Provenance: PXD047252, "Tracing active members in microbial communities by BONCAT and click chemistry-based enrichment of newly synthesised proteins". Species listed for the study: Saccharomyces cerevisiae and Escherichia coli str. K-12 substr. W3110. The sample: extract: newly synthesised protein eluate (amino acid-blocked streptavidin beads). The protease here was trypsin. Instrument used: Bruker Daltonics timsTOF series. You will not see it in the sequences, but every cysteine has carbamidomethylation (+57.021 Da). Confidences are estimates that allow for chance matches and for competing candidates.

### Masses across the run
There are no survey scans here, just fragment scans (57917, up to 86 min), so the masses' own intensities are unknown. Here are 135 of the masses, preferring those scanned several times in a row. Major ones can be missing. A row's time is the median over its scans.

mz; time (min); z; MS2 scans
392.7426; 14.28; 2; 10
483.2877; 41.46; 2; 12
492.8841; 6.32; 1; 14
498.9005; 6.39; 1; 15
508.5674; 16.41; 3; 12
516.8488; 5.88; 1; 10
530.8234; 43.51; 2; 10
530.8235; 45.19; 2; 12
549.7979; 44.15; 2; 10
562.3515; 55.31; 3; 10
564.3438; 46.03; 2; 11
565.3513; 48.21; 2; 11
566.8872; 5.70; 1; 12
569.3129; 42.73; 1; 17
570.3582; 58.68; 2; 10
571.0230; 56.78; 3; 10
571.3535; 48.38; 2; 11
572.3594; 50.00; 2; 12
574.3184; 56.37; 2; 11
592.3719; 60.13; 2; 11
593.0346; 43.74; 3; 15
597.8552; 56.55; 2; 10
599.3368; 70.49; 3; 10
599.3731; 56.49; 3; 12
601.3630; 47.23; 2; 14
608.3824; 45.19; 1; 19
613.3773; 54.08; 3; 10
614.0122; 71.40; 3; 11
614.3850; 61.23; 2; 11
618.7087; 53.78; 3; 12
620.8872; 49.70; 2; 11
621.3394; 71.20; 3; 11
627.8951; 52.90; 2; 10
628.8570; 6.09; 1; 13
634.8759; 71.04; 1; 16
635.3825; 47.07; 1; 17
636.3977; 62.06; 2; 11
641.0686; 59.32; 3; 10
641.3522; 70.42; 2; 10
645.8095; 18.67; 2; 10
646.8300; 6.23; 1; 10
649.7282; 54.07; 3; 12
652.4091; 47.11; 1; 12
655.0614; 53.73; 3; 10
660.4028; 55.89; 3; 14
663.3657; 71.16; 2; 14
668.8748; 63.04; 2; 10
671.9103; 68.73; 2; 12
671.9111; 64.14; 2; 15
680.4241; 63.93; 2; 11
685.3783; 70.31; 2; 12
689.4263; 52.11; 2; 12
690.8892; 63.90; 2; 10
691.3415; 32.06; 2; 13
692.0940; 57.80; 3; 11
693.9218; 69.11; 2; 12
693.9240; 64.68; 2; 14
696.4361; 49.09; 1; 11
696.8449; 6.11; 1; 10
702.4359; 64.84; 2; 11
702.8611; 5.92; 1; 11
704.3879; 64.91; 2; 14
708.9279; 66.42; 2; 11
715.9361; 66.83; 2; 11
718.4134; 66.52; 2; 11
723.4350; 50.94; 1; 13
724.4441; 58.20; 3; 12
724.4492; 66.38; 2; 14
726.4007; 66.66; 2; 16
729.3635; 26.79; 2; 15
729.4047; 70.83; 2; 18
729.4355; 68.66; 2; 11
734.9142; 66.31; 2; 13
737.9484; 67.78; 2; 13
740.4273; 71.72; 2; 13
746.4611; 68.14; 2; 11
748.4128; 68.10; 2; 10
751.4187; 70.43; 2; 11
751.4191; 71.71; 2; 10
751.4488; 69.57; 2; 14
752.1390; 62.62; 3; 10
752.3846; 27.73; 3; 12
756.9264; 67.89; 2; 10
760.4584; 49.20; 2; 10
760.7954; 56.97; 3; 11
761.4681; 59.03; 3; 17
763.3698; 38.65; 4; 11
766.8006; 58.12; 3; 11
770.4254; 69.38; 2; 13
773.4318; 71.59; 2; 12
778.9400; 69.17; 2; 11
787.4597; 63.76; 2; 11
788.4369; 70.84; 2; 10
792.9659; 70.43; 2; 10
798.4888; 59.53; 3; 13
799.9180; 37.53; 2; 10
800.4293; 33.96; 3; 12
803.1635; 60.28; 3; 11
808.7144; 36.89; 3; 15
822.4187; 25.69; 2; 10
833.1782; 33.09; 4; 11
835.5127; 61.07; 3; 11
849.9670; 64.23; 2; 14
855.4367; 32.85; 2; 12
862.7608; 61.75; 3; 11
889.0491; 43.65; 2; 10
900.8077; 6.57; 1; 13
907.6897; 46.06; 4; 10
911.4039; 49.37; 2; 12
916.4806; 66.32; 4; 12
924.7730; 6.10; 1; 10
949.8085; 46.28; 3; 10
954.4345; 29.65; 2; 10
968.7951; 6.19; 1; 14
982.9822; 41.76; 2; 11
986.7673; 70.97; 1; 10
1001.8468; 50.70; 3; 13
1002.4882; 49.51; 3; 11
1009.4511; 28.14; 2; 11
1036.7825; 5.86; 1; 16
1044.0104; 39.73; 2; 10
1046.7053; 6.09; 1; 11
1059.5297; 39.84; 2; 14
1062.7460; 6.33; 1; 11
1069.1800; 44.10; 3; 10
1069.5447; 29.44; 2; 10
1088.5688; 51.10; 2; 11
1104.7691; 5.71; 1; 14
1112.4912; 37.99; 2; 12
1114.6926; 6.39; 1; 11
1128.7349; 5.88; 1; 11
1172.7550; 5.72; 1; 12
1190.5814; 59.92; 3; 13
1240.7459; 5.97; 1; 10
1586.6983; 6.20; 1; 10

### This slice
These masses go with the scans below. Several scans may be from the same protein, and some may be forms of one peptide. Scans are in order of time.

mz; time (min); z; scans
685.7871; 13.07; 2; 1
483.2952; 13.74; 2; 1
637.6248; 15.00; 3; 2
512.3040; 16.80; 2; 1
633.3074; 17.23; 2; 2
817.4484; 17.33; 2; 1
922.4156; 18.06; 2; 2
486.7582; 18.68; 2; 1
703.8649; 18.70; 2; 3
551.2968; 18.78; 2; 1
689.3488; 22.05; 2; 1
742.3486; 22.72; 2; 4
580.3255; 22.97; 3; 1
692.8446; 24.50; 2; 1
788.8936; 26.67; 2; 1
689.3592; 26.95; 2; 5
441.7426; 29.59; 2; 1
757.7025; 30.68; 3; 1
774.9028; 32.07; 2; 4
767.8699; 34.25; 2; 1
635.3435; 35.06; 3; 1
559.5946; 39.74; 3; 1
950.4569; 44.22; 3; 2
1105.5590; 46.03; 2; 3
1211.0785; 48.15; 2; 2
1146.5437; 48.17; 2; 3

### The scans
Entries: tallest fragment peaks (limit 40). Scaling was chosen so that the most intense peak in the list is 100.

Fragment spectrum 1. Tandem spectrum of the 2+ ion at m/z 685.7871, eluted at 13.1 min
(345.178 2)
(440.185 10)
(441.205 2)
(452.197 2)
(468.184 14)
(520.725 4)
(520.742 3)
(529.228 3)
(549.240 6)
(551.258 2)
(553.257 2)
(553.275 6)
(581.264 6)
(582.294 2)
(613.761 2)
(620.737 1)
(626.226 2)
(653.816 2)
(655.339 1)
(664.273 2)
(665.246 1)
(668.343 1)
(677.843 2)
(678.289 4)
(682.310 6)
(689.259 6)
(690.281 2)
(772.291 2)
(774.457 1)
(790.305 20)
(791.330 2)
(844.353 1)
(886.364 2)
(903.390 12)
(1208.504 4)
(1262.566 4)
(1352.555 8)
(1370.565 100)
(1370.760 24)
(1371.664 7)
Candidate peptides:
#1 SGEGHITCGHCR | near certain
Protein: L-threonine 3-dehydrogenase (tdh, P07913)
Assigned peaks:
- y4, 529.228
- y5, 689.259
- y6, 790.305
- y7, 903.390
- y7^2, 452.197
- y8^2, 520.725
- y9^2, 549.240
- y10^2, 613.761
- b5, 468.184
- b6, 581.264
- b7, 682.310
- y6-18, 772.291
- y7-17, 886.364
- y10-18, 1208.504
- a5, 440.185
- a6, 553.275
- p, 1370.565

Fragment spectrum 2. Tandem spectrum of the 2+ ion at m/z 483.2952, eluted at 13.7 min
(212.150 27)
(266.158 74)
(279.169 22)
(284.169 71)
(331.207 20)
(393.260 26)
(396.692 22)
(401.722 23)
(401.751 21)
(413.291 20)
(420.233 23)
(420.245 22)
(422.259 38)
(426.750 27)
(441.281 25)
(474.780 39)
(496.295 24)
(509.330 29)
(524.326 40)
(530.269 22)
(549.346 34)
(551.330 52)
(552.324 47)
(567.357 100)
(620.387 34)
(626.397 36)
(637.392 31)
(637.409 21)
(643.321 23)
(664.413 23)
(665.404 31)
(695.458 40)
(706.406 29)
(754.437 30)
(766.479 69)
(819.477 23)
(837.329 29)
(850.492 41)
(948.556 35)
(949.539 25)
Candidate peptides:
#1 QAAKGLIHK | very likely
Protein: Small ribosomal subunit protein bS20 (rpsT, P0A7U9)
Assigned peaks:
- y2, 284.169
- y5, 567.357
- y6, 695.458
- b8, 819.477
- y2-18, 266.158
- b6-18, 551.330
- b7-18, 664.413
- p-17^2, 474.780

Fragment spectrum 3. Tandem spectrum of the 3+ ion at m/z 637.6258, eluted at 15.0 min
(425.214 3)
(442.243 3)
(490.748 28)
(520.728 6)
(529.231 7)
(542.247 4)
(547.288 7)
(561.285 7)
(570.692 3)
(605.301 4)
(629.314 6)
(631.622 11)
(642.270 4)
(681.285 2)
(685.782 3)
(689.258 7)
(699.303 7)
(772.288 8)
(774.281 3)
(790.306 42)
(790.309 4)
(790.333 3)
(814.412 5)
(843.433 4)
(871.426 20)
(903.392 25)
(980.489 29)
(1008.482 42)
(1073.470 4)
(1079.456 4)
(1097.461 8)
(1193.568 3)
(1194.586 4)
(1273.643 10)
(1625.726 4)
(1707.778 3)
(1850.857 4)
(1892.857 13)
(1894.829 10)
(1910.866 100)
Compared with scan 1, this peptide measures about 540.30 Da heavier. Shared peaks include that scan's y4, y5, y6, y7 and y8^2. Shifted by that mass: scan 1's b5 to 1008.482 (b10 here).
Candidate peptides:
#1 IGDRVSGEGHITCGHCR | near certain
Protein: L-threonine 3-dehydrogenase (tdh, P07913)
Assigned peaks:
- y4, 529.231
- y5, 689.258
- y6, 790.309
- y7, 903.392
- y8^2, 520.728
- y9, 1097.461
- y11^2, 642.270
- y12^2, 685.782
- y14, 1625.726
- b4, 442.243
- b8, 814.412
- b9, 871.426
- b10, 1008.482
- b11^2, 561.285
- y6-18, 772.288
- y9-18, 1079.456
- b4-17, 425.214
- a9, 843.433
- a10, 980.489
- p-18^3, 631.622
- p, 1910.866

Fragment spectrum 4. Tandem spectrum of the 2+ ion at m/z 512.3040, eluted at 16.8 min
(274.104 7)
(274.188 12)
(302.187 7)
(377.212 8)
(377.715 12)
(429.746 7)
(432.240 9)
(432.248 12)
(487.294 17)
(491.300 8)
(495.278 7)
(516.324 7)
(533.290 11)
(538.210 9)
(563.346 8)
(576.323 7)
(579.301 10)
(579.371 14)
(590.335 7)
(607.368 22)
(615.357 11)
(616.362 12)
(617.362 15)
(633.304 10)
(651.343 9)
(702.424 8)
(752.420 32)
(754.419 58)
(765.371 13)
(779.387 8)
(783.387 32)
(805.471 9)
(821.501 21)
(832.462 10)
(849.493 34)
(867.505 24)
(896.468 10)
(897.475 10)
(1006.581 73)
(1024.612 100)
Candidate peptides:
#1 RLHTVLER | near certain
Protein: ATP-dependent protease ATPase subunit HslU (hslU, P0A6H6)
Assigned peaks:
- y5, 617.362
- y6, 754.419
- y6^2, 377.715
- y7, 867.505
- b5, 607.368
- b7, 849.493
- b7-17, 832.462
- a5, 579.371
- a7, 821.501
Probable co-eluting peptide: KLSYTGEVK, charge 2, m/z 512.79; its peaks: y4 432.248, y5 533.290, y7 783.387, y8 896.468

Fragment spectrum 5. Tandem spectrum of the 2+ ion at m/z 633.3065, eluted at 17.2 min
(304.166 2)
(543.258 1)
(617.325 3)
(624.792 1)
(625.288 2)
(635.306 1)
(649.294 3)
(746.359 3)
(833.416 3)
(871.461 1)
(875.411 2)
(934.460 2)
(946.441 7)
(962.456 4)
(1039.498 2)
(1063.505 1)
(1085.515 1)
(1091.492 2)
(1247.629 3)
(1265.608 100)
Candidate peptides:
#1 YRAEELAEER | near certain
Protein: ATP-dependent protease ATPase subunit HslU (hslU, P0A6H6)
Assigned peaks:
- y2, 304.166
- y5, 617.325
- y6, 746.359
- y7, 875.411
- y8, 946.441
- b5, 649.294
- b7, 833.416
- b8, 962.456
- b9, 1091.492
- y9-17, 1085.515
- y9-17^2, 543.258
- a8, 934.460
- a9, 1063.505
- p-17^2, 624.792
- p, 1265.608

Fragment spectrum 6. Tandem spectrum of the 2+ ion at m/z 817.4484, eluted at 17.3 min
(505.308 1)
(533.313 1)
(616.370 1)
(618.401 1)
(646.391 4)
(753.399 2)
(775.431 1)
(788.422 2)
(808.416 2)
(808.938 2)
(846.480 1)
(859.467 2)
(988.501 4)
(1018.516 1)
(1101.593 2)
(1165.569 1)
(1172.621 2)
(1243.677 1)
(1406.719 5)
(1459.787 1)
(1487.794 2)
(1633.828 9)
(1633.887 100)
Candidate peptides:
#1 KVYAAIEAGDKAAAQK | near certain
Protein: Small ribosomal subunit protein bS20 (rpsT, P0A7U9)
Assigned peaks:
- y6, 616.370
- y8, 788.422
- y9, 859.467
- y10, 988.501
- y11, 1101.593
- y12, 1172.621
- y13, 1243.677
- y14, 1406.719
- y15^2, 753.399
- b5, 533.313
- b6, 646.391
- b7, 775.431
- b8, 846.480
- b10, 1018.516
- b15, 1487.794
- a5, 505.308
- a15, 1459.787
- p-17^2, 808.938
- p, 1633.887

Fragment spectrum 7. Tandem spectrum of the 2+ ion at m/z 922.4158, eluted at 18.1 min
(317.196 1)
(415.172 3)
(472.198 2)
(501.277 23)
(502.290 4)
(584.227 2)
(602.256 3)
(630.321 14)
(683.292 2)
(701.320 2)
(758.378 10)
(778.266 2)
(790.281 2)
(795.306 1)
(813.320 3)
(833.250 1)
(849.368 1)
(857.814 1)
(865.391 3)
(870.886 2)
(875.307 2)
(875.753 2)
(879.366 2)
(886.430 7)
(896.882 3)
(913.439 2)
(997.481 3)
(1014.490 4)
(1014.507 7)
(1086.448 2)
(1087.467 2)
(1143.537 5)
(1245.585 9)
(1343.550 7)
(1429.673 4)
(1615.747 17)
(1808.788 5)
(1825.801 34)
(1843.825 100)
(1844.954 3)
Candidate peptides:
#1 NNWGQTEQQQEPSAAR | near certain
Protein: ATP-dependent protease ATPase subunit HslU (hslU, P0A6H6)
Assigned peaks:
- y3, 317.196
- y5, 501.277
- y6, 630.321
- y7, 758.378
- y8, 886.430
- y9, 1014.490
- y10, 1143.537
- y13, 1429.673
- y14, 1615.747
- y15^2, 865.391
- b3, 415.172
- b4, 472.198
- b9, 1086.448
- b11, 1343.550
- y9-17, 997.481
- b6-18, 683.292
- b7-17, 813.320
- p, 1843.825

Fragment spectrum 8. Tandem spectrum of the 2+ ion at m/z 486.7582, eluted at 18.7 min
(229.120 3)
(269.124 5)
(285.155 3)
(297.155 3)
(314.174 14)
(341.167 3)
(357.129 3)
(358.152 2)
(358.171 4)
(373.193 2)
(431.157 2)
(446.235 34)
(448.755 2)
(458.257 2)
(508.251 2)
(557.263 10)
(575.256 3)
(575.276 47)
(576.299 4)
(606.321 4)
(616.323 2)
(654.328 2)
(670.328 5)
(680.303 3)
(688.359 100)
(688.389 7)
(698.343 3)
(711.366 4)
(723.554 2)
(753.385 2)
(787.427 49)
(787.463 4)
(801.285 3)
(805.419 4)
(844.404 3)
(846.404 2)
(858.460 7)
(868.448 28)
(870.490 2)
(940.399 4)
Candidate peptides:
#1 NAVIEAAER | near certain
Protein: Glutamate-1-semialdehyde 2,1-aminomutase (hemL, P23893)
Assigned peaks:
- y4, 446.235
- y5, 575.276
- y6, 688.359
- y7, 787.427
- y8, 858.460
- b3, 285.155
- y3-17, 358.171
- y5-18, 557.263

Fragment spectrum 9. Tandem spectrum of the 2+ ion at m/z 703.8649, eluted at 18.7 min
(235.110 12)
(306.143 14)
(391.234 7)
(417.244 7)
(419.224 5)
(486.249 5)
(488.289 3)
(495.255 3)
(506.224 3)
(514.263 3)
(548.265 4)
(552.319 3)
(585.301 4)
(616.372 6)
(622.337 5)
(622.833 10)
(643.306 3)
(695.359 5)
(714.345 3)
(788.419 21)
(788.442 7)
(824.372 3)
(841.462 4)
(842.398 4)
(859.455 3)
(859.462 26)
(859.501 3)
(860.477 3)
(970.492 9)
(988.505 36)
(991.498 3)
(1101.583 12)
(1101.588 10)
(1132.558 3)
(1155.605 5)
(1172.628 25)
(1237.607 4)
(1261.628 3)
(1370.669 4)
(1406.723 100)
Compared with scan 6, this peptide measures about 227.17 Da lighter. Recurring here: that scan's y6, y8, y9, y10, y11 and y12. Moved by the same mass: scan 6's b5 to 306.143 (b3 here), b6 to 419.224 (b4 here), b7 to 548.265 (b5 here).
Candidate peptides:
#1 YAAIEAGDKAAAQK | near certain
Protein: Small ribosomal subunit protein bS20 (rpsT, P0A7U9)
Assigned peaks:
- y4, 417.244
- y5, 488.289
- y6, 616.372
- y8, 788.419
- y9, 859.462
- y10, 988.505
- y11, 1101.588
- y12, 1172.628
- y13^2, 622.337
- b2, 235.110
- b3, 306.143
- b4, 419.224
- b5, 548.265
- b12, 1132.558
- y9-18, 841.462
- y10-18, 970.492
- y10-17^2, 486.249
- y12-17, 1155.605
- a4, 391.234
- p-17^2, 695.359
- p, 1406.723

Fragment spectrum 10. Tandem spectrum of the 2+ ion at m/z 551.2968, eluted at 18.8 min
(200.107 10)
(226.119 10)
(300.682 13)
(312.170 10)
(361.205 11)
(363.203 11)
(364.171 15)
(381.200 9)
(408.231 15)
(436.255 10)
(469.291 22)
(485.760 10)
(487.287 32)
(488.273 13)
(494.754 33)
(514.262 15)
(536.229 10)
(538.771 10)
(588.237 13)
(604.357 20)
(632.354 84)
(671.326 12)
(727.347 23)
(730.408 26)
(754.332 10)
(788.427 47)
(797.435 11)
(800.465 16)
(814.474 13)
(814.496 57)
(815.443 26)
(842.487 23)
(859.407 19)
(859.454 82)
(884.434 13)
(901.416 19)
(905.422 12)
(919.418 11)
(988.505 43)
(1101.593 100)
Relative to scan 9, the neutral mass is about 305.14 Da lighter. Recurring here: scan 9's y8, y9 and y10.
Candidate peptides:
#1 IEAGDKAAAQK | toss-up
Protein: Small ribosomal subunit protein bS20 (rpsT, P0A7U9), if the peptide is right
Assigned peaks:
- y8, 788.427
- y9, 859.454
- y10, 988.505
- y10^2, 494.754
- y10-18^2, 485.760
- p, 1101.593

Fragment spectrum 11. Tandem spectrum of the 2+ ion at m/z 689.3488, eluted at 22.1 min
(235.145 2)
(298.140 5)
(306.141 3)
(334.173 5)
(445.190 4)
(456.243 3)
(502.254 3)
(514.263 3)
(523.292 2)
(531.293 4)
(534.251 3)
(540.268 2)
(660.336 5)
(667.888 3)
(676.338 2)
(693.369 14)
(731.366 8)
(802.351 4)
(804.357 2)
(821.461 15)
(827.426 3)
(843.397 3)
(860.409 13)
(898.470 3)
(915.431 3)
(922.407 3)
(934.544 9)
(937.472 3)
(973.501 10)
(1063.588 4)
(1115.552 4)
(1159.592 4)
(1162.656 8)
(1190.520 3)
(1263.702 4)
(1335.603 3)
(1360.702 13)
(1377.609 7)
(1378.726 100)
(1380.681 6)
Candidate peptides:
#1 VYAAIEAGDKAAAQ | very likely
Protein: Small ribosomal subunit protein bS20 (rpsT, P0A7U9)
Assigned peaks:
- y7, 660.336
- y8, 731.366
- y9, 860.409
- y10, 973.501
- y12, 1115.552
- b3, 334.173
- y9-17, 843.397
- y11-17^2, 514.263
- a2, 235.145

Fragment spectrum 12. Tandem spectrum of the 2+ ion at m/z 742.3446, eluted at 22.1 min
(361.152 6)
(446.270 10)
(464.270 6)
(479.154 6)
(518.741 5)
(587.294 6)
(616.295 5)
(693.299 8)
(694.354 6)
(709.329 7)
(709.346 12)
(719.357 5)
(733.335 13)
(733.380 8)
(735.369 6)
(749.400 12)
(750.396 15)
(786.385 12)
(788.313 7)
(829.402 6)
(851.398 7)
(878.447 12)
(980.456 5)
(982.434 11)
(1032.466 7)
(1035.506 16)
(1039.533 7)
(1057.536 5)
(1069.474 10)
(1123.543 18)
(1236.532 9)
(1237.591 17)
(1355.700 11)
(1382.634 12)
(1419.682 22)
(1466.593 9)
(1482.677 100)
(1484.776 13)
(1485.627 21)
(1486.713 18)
Candidate peptides:
#1 M[+15.9949]VNSGTEATMSAIR | very likely
Protein: Glutamate-1-semialdehyde 2,1-aminomutase (hemL, P23893)
Assigned peaks:
- y4, 446.270
- y7, 749.400
- y8, 878.447
- y11, 1123.543
- y12, 1237.591
- b3, 361.152
- b8-18, 788.313
- p-18^2, 733.335

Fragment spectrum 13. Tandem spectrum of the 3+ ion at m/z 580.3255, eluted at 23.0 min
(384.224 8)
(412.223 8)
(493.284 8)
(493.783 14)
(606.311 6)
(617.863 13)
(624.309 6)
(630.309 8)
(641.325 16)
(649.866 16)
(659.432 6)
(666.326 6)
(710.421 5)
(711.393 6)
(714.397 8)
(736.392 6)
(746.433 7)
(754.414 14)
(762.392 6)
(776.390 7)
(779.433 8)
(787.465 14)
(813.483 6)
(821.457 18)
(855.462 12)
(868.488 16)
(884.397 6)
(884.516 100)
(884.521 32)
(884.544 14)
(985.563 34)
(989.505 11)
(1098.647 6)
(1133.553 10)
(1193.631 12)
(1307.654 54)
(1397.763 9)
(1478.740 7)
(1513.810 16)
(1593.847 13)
Candidate peptides:
#1 QPLTAKDWKLVFHR | toss-up
Protein: D-galactonate transporter (dgoT, P0AA76), if the peptide is right
Assigned peaks:
- y7, 985.563
- y7^2, 493.284
- b7, 754.414
- b12^2, 714.397
- b7-18, 736.392

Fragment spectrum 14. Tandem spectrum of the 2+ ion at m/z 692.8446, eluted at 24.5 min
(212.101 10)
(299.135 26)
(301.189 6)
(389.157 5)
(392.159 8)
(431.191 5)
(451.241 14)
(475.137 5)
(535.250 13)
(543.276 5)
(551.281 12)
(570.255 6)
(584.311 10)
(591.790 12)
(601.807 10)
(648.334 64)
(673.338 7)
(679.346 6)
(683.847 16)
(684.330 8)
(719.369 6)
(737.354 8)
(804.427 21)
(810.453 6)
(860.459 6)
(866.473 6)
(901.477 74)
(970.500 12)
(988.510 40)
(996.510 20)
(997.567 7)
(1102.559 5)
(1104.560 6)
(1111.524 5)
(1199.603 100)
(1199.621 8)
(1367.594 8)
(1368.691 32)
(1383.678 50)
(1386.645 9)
Candidate peptides:
#1 GQPNSPGVPADFAK | near certain
Protein: Glutamate-1-semialdehyde 2,1-aminomutase (hemL, P23893)
Assigned peaks:
- y5, 551.281
- y6, 648.334
- y8, 804.427
- y9, 901.477
- y9^2, 451.241
- y10, 988.510
- y11, 1102.559
- y12, 1199.603
- b8, 737.354
- y10-18, 970.500
- y12-17^2, 591.790
- p-18^2, 683.847
- p-17^2, 684.330
- PN internal, 212.101
- PNS internal, 299.135
- PADF internal, 431.191

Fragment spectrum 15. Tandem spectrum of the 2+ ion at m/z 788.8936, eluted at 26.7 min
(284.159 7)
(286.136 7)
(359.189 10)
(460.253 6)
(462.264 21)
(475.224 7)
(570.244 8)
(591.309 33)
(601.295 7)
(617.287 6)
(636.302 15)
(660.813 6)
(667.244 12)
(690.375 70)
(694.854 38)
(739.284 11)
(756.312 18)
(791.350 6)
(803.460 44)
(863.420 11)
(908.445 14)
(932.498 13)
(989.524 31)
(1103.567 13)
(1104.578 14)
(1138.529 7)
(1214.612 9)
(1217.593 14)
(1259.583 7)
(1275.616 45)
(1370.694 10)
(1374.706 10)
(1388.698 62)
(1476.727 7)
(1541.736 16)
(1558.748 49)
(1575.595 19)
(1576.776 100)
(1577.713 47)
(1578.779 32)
Candidate peptides:
#1 TSIGDNGEIVESTVR | near certain
Protein: Glucans biosynthesis protein G (mdoG, P67556)
Assigned peaks:
- y4, 462.264
- y5, 591.309
- y6, 690.375
- y7, 803.460
- y8, 932.498
- y9, 989.524
- y10, 1103.567
- y12, 1275.616
- y13, 1388.698
- y13^2, 694.854
- b4, 359.189
- y13-18, 1370.694
- b3-18, 284.159
- b6-18, 570.244
- b8-18, 756.312
- p, 1576.776
- y10 isotope, 1104.578

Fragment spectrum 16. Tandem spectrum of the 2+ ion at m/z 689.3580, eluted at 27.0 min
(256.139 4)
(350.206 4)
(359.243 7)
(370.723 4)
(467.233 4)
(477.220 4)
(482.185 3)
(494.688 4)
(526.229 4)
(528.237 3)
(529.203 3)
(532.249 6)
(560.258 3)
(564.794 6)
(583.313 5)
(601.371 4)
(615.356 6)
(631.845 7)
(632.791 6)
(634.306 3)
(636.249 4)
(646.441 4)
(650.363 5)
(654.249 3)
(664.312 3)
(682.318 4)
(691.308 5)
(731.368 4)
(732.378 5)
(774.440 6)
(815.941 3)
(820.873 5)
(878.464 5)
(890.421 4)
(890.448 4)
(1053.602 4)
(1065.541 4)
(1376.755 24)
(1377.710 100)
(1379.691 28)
Candidate peptides:
#1 DVNEYRLELAR | likely
Protein: L-threonine 3-dehydrogenase (tdh, P07913), if the peptide is right
Assigned peaks:
- y3, 359.243
- y5, 601.371
- y10^2, 631.845
- b7, 890.448
- y6-17^2, 370.723
- p, 1377.710

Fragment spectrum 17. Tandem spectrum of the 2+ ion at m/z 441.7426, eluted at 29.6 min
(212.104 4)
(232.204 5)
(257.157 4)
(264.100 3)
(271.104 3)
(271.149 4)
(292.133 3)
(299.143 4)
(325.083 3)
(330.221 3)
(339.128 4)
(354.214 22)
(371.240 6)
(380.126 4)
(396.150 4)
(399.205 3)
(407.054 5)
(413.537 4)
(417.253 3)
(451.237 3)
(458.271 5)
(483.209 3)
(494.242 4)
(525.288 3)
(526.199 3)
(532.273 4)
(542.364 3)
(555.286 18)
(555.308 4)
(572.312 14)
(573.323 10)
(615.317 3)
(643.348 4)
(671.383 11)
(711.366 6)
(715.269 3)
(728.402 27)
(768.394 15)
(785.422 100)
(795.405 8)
Candidate peptides:
#1 PGGVNSPVR | near certain
Protein: Glutamate-1-semialdehyde 2,1-aminomutase (hemL, P23893)
Assigned peaks:
- y3, 371.240
- y4, 458.271
- y5, 572.312
- y6, 671.383
- y7, 728.402
- y8, 785.422
- b3, 212.104
- y2-17, 257.157
- y3-17, 354.214
- y5-17, 555.286
- y7-17, 711.366
- y8-17, 768.394
- b6-18, 494.242

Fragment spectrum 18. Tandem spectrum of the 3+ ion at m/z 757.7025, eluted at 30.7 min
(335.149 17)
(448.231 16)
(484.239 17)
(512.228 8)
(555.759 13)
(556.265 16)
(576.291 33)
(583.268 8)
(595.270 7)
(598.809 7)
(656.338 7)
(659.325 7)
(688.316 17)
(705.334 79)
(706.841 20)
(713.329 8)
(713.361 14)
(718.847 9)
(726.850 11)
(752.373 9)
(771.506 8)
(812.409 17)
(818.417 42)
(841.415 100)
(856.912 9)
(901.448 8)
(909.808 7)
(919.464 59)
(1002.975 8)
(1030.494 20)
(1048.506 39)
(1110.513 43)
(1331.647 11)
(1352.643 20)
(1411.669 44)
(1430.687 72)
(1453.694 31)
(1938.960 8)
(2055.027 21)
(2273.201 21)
Candidate peptides:
#1 ALERGEGQPGDIETLEQLCR | near certain
Protein: NADH-quinone oxidoreductase subunit F (nuoF, P31979)
Assigned peaks:
- y2, 335.149
- y3, 448.231
- y4, 576.291
- y5, 705.334
- y6, 818.417
- y7, 919.464
- y8, 1048.506
- y12, 1430.687
- b6, 656.338
- b7, 713.361
- b8, 841.415
- b11, 1110.513
- b11^2, 555.759
- b13, 1352.643
- b14, 1453.694
- y7-18, 901.448
- y8-18, 1030.494
- y12-18^2, 706.841
- b11^2 isotope, 556.265

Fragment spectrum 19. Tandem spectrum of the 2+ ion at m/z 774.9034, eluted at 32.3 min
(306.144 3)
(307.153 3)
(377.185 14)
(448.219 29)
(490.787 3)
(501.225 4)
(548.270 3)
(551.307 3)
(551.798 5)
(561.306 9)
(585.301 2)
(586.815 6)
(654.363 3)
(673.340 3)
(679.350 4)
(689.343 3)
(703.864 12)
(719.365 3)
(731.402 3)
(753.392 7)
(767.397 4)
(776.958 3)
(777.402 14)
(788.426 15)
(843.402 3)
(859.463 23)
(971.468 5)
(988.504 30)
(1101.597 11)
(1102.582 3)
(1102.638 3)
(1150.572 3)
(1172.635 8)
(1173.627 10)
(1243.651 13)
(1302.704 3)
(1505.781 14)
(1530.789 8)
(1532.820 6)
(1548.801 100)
Compared with scan 6, the neutral mass is about 85.09 Da lighter. Recurring here: that scan's y8, y9, y10, y11, y12 and y13. Moved by the same mass: scan 6's b5 to 448.219 (b4 here), b6 to 561.306 (b5 here).
Candidate peptides:
#1 [+43.0058]-VYAAIEAGDKAAAQK | very likely
Protein: Small ribosomal subunit protein bS20 (rpsT, P0A7U9)
Assigned peaks:
- y7, 731.402
- y8, 788.426
- y9, 859.463
- y10, 988.504
- y11, 1101.597
- y11^2, 551.307
- y12, 1172.635
- y12^2, 586.815
- y13, 1243.651
- y14^2, 703.864
- b2, 306.144
- b3, 377.185
- b4, 448.219
- b5, 561.306
- y10-17, 971.468
- p, 1548.801

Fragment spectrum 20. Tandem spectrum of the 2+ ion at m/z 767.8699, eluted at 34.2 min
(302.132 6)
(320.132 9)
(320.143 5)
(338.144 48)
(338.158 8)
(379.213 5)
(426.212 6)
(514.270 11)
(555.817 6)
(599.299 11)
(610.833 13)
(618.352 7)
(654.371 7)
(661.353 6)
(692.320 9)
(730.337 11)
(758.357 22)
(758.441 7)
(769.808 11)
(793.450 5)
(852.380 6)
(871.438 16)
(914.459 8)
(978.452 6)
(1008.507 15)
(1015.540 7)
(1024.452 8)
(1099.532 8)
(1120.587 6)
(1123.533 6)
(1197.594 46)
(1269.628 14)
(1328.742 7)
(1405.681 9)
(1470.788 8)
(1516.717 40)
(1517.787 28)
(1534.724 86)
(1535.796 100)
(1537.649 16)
Candidate peptides:
#1 EHAPWALTDYGFK | near certain
Protein: 3-isopropylmalate dehydratase small subunit (leuD, Q8XA01)
Assigned peaks:
- y4, 514.270
- y6, 730.337
- y8, 914.459
- y10, 1197.594
- y10^2, 599.299
- y12, 1405.681
- b3, 338.144
- b6, 692.320
- b3-18, 320.132
- p, 1534.724
- APWA internal, 426.212

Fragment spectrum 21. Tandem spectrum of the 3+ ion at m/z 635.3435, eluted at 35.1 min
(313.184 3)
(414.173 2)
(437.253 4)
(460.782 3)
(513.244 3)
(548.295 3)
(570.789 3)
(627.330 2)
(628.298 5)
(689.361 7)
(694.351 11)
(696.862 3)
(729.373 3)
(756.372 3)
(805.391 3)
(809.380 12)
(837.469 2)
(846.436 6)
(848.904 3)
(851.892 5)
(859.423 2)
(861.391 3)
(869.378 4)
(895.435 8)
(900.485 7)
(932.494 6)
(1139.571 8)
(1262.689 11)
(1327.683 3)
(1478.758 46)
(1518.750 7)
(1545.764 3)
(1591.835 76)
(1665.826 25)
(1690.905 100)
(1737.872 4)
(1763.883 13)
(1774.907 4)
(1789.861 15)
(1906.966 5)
Candidate peptides:
#1 NVVITDVNEYRLELAR | very likely
Protein: L-threonine 3-dehydrogenase (tdh, P07913)
Assigned peaks:
- y10, 1262.689
- y11^2, 689.361
- y12, 1478.758
- y13, 1591.835
- y14, 1690.905
- b3, 313.184
- b13, 1545.764

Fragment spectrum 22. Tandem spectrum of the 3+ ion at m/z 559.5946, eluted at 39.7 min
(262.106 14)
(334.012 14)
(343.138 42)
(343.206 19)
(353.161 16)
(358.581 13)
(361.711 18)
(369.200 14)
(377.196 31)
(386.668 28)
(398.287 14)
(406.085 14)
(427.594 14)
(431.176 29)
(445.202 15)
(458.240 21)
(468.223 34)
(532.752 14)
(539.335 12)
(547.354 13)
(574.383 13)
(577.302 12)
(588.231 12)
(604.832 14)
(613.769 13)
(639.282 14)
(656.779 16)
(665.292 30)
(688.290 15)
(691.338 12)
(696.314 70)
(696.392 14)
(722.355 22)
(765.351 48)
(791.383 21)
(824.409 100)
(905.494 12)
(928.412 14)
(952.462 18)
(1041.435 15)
Candidate peptides:
#1 FSIDDFQKGFDAMR | near certain
Protein: L-threonine 3-dehydrogenase (tdh, P07913)
Assigned peaks:
- y3, 377.196
- y5, 639.282
- y6, 696.314
- y7, 824.409
- y8, 952.462
- y11^2, 665.292
- y13^2, 765.351
- y8-17^2, 468.223
- y11-17^2, 656.779
- b4-18, 445.202
- SIDD internal, 431.176

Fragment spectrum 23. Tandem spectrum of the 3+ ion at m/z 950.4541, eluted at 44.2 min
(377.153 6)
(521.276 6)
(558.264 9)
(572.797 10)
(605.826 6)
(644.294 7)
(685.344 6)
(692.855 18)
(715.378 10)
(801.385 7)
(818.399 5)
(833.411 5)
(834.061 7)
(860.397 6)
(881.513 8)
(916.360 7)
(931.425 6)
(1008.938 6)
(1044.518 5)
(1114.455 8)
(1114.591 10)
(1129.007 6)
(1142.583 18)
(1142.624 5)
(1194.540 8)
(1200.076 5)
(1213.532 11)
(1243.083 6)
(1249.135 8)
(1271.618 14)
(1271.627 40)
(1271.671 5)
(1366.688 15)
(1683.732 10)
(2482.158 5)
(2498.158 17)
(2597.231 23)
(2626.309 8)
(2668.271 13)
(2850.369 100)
Candidate peptides:
#1 GEWGKGSVELVEIPTNDETNDNIVAY | very likely
Protein: Glucans biosynthesis protein G (mdoG, P67556)
Assigned peaks:
- b5, 558.264
- b8, 801.385
- b11, 1142.583
- b12, 1271.627
- b13^2, 692.855
- b23, 2498.158
- b24, 2597.231
- b25, 2668.271
- b13-18, 1366.688
- a11, 1114.591

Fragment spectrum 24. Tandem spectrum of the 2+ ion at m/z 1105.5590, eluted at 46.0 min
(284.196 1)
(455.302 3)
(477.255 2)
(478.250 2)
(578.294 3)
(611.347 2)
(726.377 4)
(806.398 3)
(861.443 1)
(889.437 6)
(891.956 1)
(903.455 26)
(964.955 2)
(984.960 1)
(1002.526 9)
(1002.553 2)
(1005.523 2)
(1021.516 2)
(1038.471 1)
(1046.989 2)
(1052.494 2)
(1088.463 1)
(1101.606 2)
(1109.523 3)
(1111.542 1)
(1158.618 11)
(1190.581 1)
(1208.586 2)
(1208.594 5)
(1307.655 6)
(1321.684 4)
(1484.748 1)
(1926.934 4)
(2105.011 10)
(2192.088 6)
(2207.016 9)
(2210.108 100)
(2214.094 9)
Candidate peptides:
#1 VALAGAQDYYGVVPDLTCLGK | near certain
Protein: Glutamate-1-semialdehyde 2,1-aminomutase (hemL, P23893)
Assigned peaks:
- y4, 477.255
- y5, 578.294
- y7, 806.398
- y8, 903.455
- y9, 1002.526
- y10, 1101.606
- y11, 1158.618
- y12, 1321.684
- y13, 1484.748
- y18, 1926.934
- b3, 284.196
- b7, 611.347
- b8, 726.377
- b9, 889.437
- b10, 1052.494
- b11, 1109.523
- b12, 1208.594
- b13, 1307.655
- b12-18, 1190.581
- a9, 861.443
- p, 2210.108

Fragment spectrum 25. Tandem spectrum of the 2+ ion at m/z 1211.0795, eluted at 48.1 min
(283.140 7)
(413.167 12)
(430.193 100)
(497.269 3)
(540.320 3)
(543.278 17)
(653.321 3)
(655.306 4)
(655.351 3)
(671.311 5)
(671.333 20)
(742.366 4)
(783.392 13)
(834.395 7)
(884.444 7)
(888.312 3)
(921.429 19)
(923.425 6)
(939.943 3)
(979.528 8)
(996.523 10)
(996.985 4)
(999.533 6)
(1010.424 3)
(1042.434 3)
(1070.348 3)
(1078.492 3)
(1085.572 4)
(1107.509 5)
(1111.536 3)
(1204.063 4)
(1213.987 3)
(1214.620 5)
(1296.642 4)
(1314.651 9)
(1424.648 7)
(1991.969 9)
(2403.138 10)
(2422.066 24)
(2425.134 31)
Candidate peptides:
#1 AALVNADQTLSETWSYQLPANE | near certain
Protein: Glucans biosynthesis protein G (mdoG, P67556)
Assigned peaks:
- y4, 430.193
- y5, 543.278
- y6, 671.333
- y7, 834.395
- y8, 921.429
- y9, 1107.509
- y12, 1424.648
- b6, 540.320
- b8, 783.392
- b9, 884.444
- b13, 1314.651
- b18, 1991.969
- y4-17, 413.167
- y6-18, 653.321
- b10-18, 979.528
- b13-18, 1296.642
- PAN internal, 283.140

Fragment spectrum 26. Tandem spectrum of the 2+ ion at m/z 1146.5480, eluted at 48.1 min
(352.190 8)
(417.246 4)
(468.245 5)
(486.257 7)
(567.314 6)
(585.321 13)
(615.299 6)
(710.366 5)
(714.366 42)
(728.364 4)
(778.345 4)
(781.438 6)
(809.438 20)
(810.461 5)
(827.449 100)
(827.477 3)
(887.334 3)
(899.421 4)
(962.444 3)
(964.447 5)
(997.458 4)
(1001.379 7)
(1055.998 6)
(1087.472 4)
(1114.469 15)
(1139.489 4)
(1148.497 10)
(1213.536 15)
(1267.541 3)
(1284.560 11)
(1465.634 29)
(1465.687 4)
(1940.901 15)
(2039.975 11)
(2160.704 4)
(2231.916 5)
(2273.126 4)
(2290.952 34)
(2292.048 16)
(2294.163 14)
Relative to scan 23, this peptide measures about 557.26 Da lighter. Moved by the same mass: scan 23's b11 to 585.321 (b6 here), b12 to 714.366 (b7 here), b23 to 1940.901 (b18 here), b24 to 2039.975 (b19 here).
Candidate peptides:
#1 GSVELVEIPTNDETNDNIVAY | very likely
Protein: Glucans biosynthesis protein G (mdoG, P67556)
Assigned peaks:
- y3, 352.190
- y11, 1267.541
- y13, 1465.634
- b5, 486.257
- b6, 585.321
- b7, 714.366
- b8, 827.449
- b18, 1940.901
- b19, 2039.975
- b5-18, 468.245
- b6-18, 567.314
- b8-18, 809.438

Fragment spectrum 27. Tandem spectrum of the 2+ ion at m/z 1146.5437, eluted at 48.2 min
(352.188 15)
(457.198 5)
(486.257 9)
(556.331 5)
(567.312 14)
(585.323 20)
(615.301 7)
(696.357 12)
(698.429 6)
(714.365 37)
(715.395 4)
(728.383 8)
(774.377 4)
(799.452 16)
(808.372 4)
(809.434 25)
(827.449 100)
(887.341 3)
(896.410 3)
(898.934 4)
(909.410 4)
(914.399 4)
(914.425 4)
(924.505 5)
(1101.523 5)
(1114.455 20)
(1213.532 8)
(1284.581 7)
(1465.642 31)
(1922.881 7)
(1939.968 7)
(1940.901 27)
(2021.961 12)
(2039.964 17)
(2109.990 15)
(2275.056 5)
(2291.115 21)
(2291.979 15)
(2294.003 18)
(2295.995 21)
The same precursor as scan 26 and at about the same time. The peaks in common include that scan's b5, b6, b7, b8, b18, b19, y3 and y13.
Candidate peptides:
#1 GSVELVEIPTNDETNDNIVAY | very likely
Protein: Glucans biosynthesis protein G (mdoG, P67556)
Assigned peaks:
- y3, 352.188
- y7, 808.372
- y13, 1465.642
- b5, 486.257
- b6, 585.323
- b7, 714.365
- b8, 827.449
- b9, 924.505
- b18, 1940.901
- b19, 2039.964
- b6-18, 567.312
- b7-18, 696.357
- b8-18, 809.434
- b18-18, 1922.881
- b19-18, 2021.961
- a8, 799.452

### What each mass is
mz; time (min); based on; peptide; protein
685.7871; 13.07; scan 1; SGEGHITCGHCR; tdh
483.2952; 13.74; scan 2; QAAKGLIHK; rpsT
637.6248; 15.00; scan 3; IGDRVSGEGHITCGHCR; tdh
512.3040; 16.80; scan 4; RLHTVLER; hslU
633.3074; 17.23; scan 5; YRAEELAEER; hslU
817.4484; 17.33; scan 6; KVYAAIEAGDKAAAQK; rpsT
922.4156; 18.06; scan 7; NNWGQTEQQQEPSAAR; hslU
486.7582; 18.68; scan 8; NAVIEAAER; hemL
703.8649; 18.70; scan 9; YAAIEAGDKAAAQK; rpsT
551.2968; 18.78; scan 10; IEAGDKAAAQK (uncertain); rpsT, if the peptide is right
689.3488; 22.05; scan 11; VYAAIEAGDKAAAQ; rpsT
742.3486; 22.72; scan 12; M[+15.9949]VNSGTEATMSAIR; hemL
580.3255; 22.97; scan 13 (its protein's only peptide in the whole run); QPLTAKDWKLVFHR (uncertain); dgoT, if the peptide is right (rests on one peptide)
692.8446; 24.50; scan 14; GQPNSPGVPADFAK; hemL
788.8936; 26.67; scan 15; TSIGDNGEIVESTVR; mdoG
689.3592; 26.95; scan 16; DVNEYRLELAR (uncertain); tdh, if the peptide is right
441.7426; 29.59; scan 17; PGGVNSPVR; hemL
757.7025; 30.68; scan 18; ALERGEGQPGDIETLEQLCR; nuoF
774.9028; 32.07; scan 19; [+43.0058]-VYAAIEAGDKAAAQK; rpsT
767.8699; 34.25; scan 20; EHAPWALTDYGFK; leuD
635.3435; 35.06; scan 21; NVVITDVNEYRLELAR; tdh
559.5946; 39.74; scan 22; FSIDDFQKGFDAMR; tdh
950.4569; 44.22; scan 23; GEWGKGSVELVEIPTNDETNDNIVAY; mdoG
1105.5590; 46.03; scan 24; VALAGAQDYYGVVPDLTCLGK; hemL
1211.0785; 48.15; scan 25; AALVNADQTLSETWSYQLPANE; mdoG
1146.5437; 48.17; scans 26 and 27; GSVELVEIPTNDETNDNIVAY; mdoG

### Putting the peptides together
- Scans 1, 3, 21 and 22: 4 peptides of L-threonine 3-dehydrogenase (tdh, P07913). These scans cover residues 81-97, 190-205 and 316-329 of its 341 residues. Scan 16 may belong here too.
- Scans 2, 6, 9, 11 and 19: 5 peptides of Small ribosomal subunit protein bS20 (rpsT, P0A7U9). These scans cover residues 34-49 and 61-69 of its 87 residues. Scan 10 may belong here too.
- Scans 4, 5 and 7: 3 peptides of ATP-dependent protease ATPase subunit HslU (hslU, P0A6H6). These scans cover residues 121-130, 141-156 and 394-401 of its 443 residues.
- Scans 8, 12, 14, 17 and 24: 5 peptides of Glutamate-1-semialdehyde 2,1-aminomutase (hemL, P23893). These scans cover residues 16-24, 73-81, 111-124, 161-174 and 245-265 of its 426 residues.
- Scans 15, 23, 25, 26 and 27: 4 peptides of Glucans biosynthesis protein G (mdoG, P67556). These scans cover residues 341-366, 449-463 and 490-511 of its 511 residues.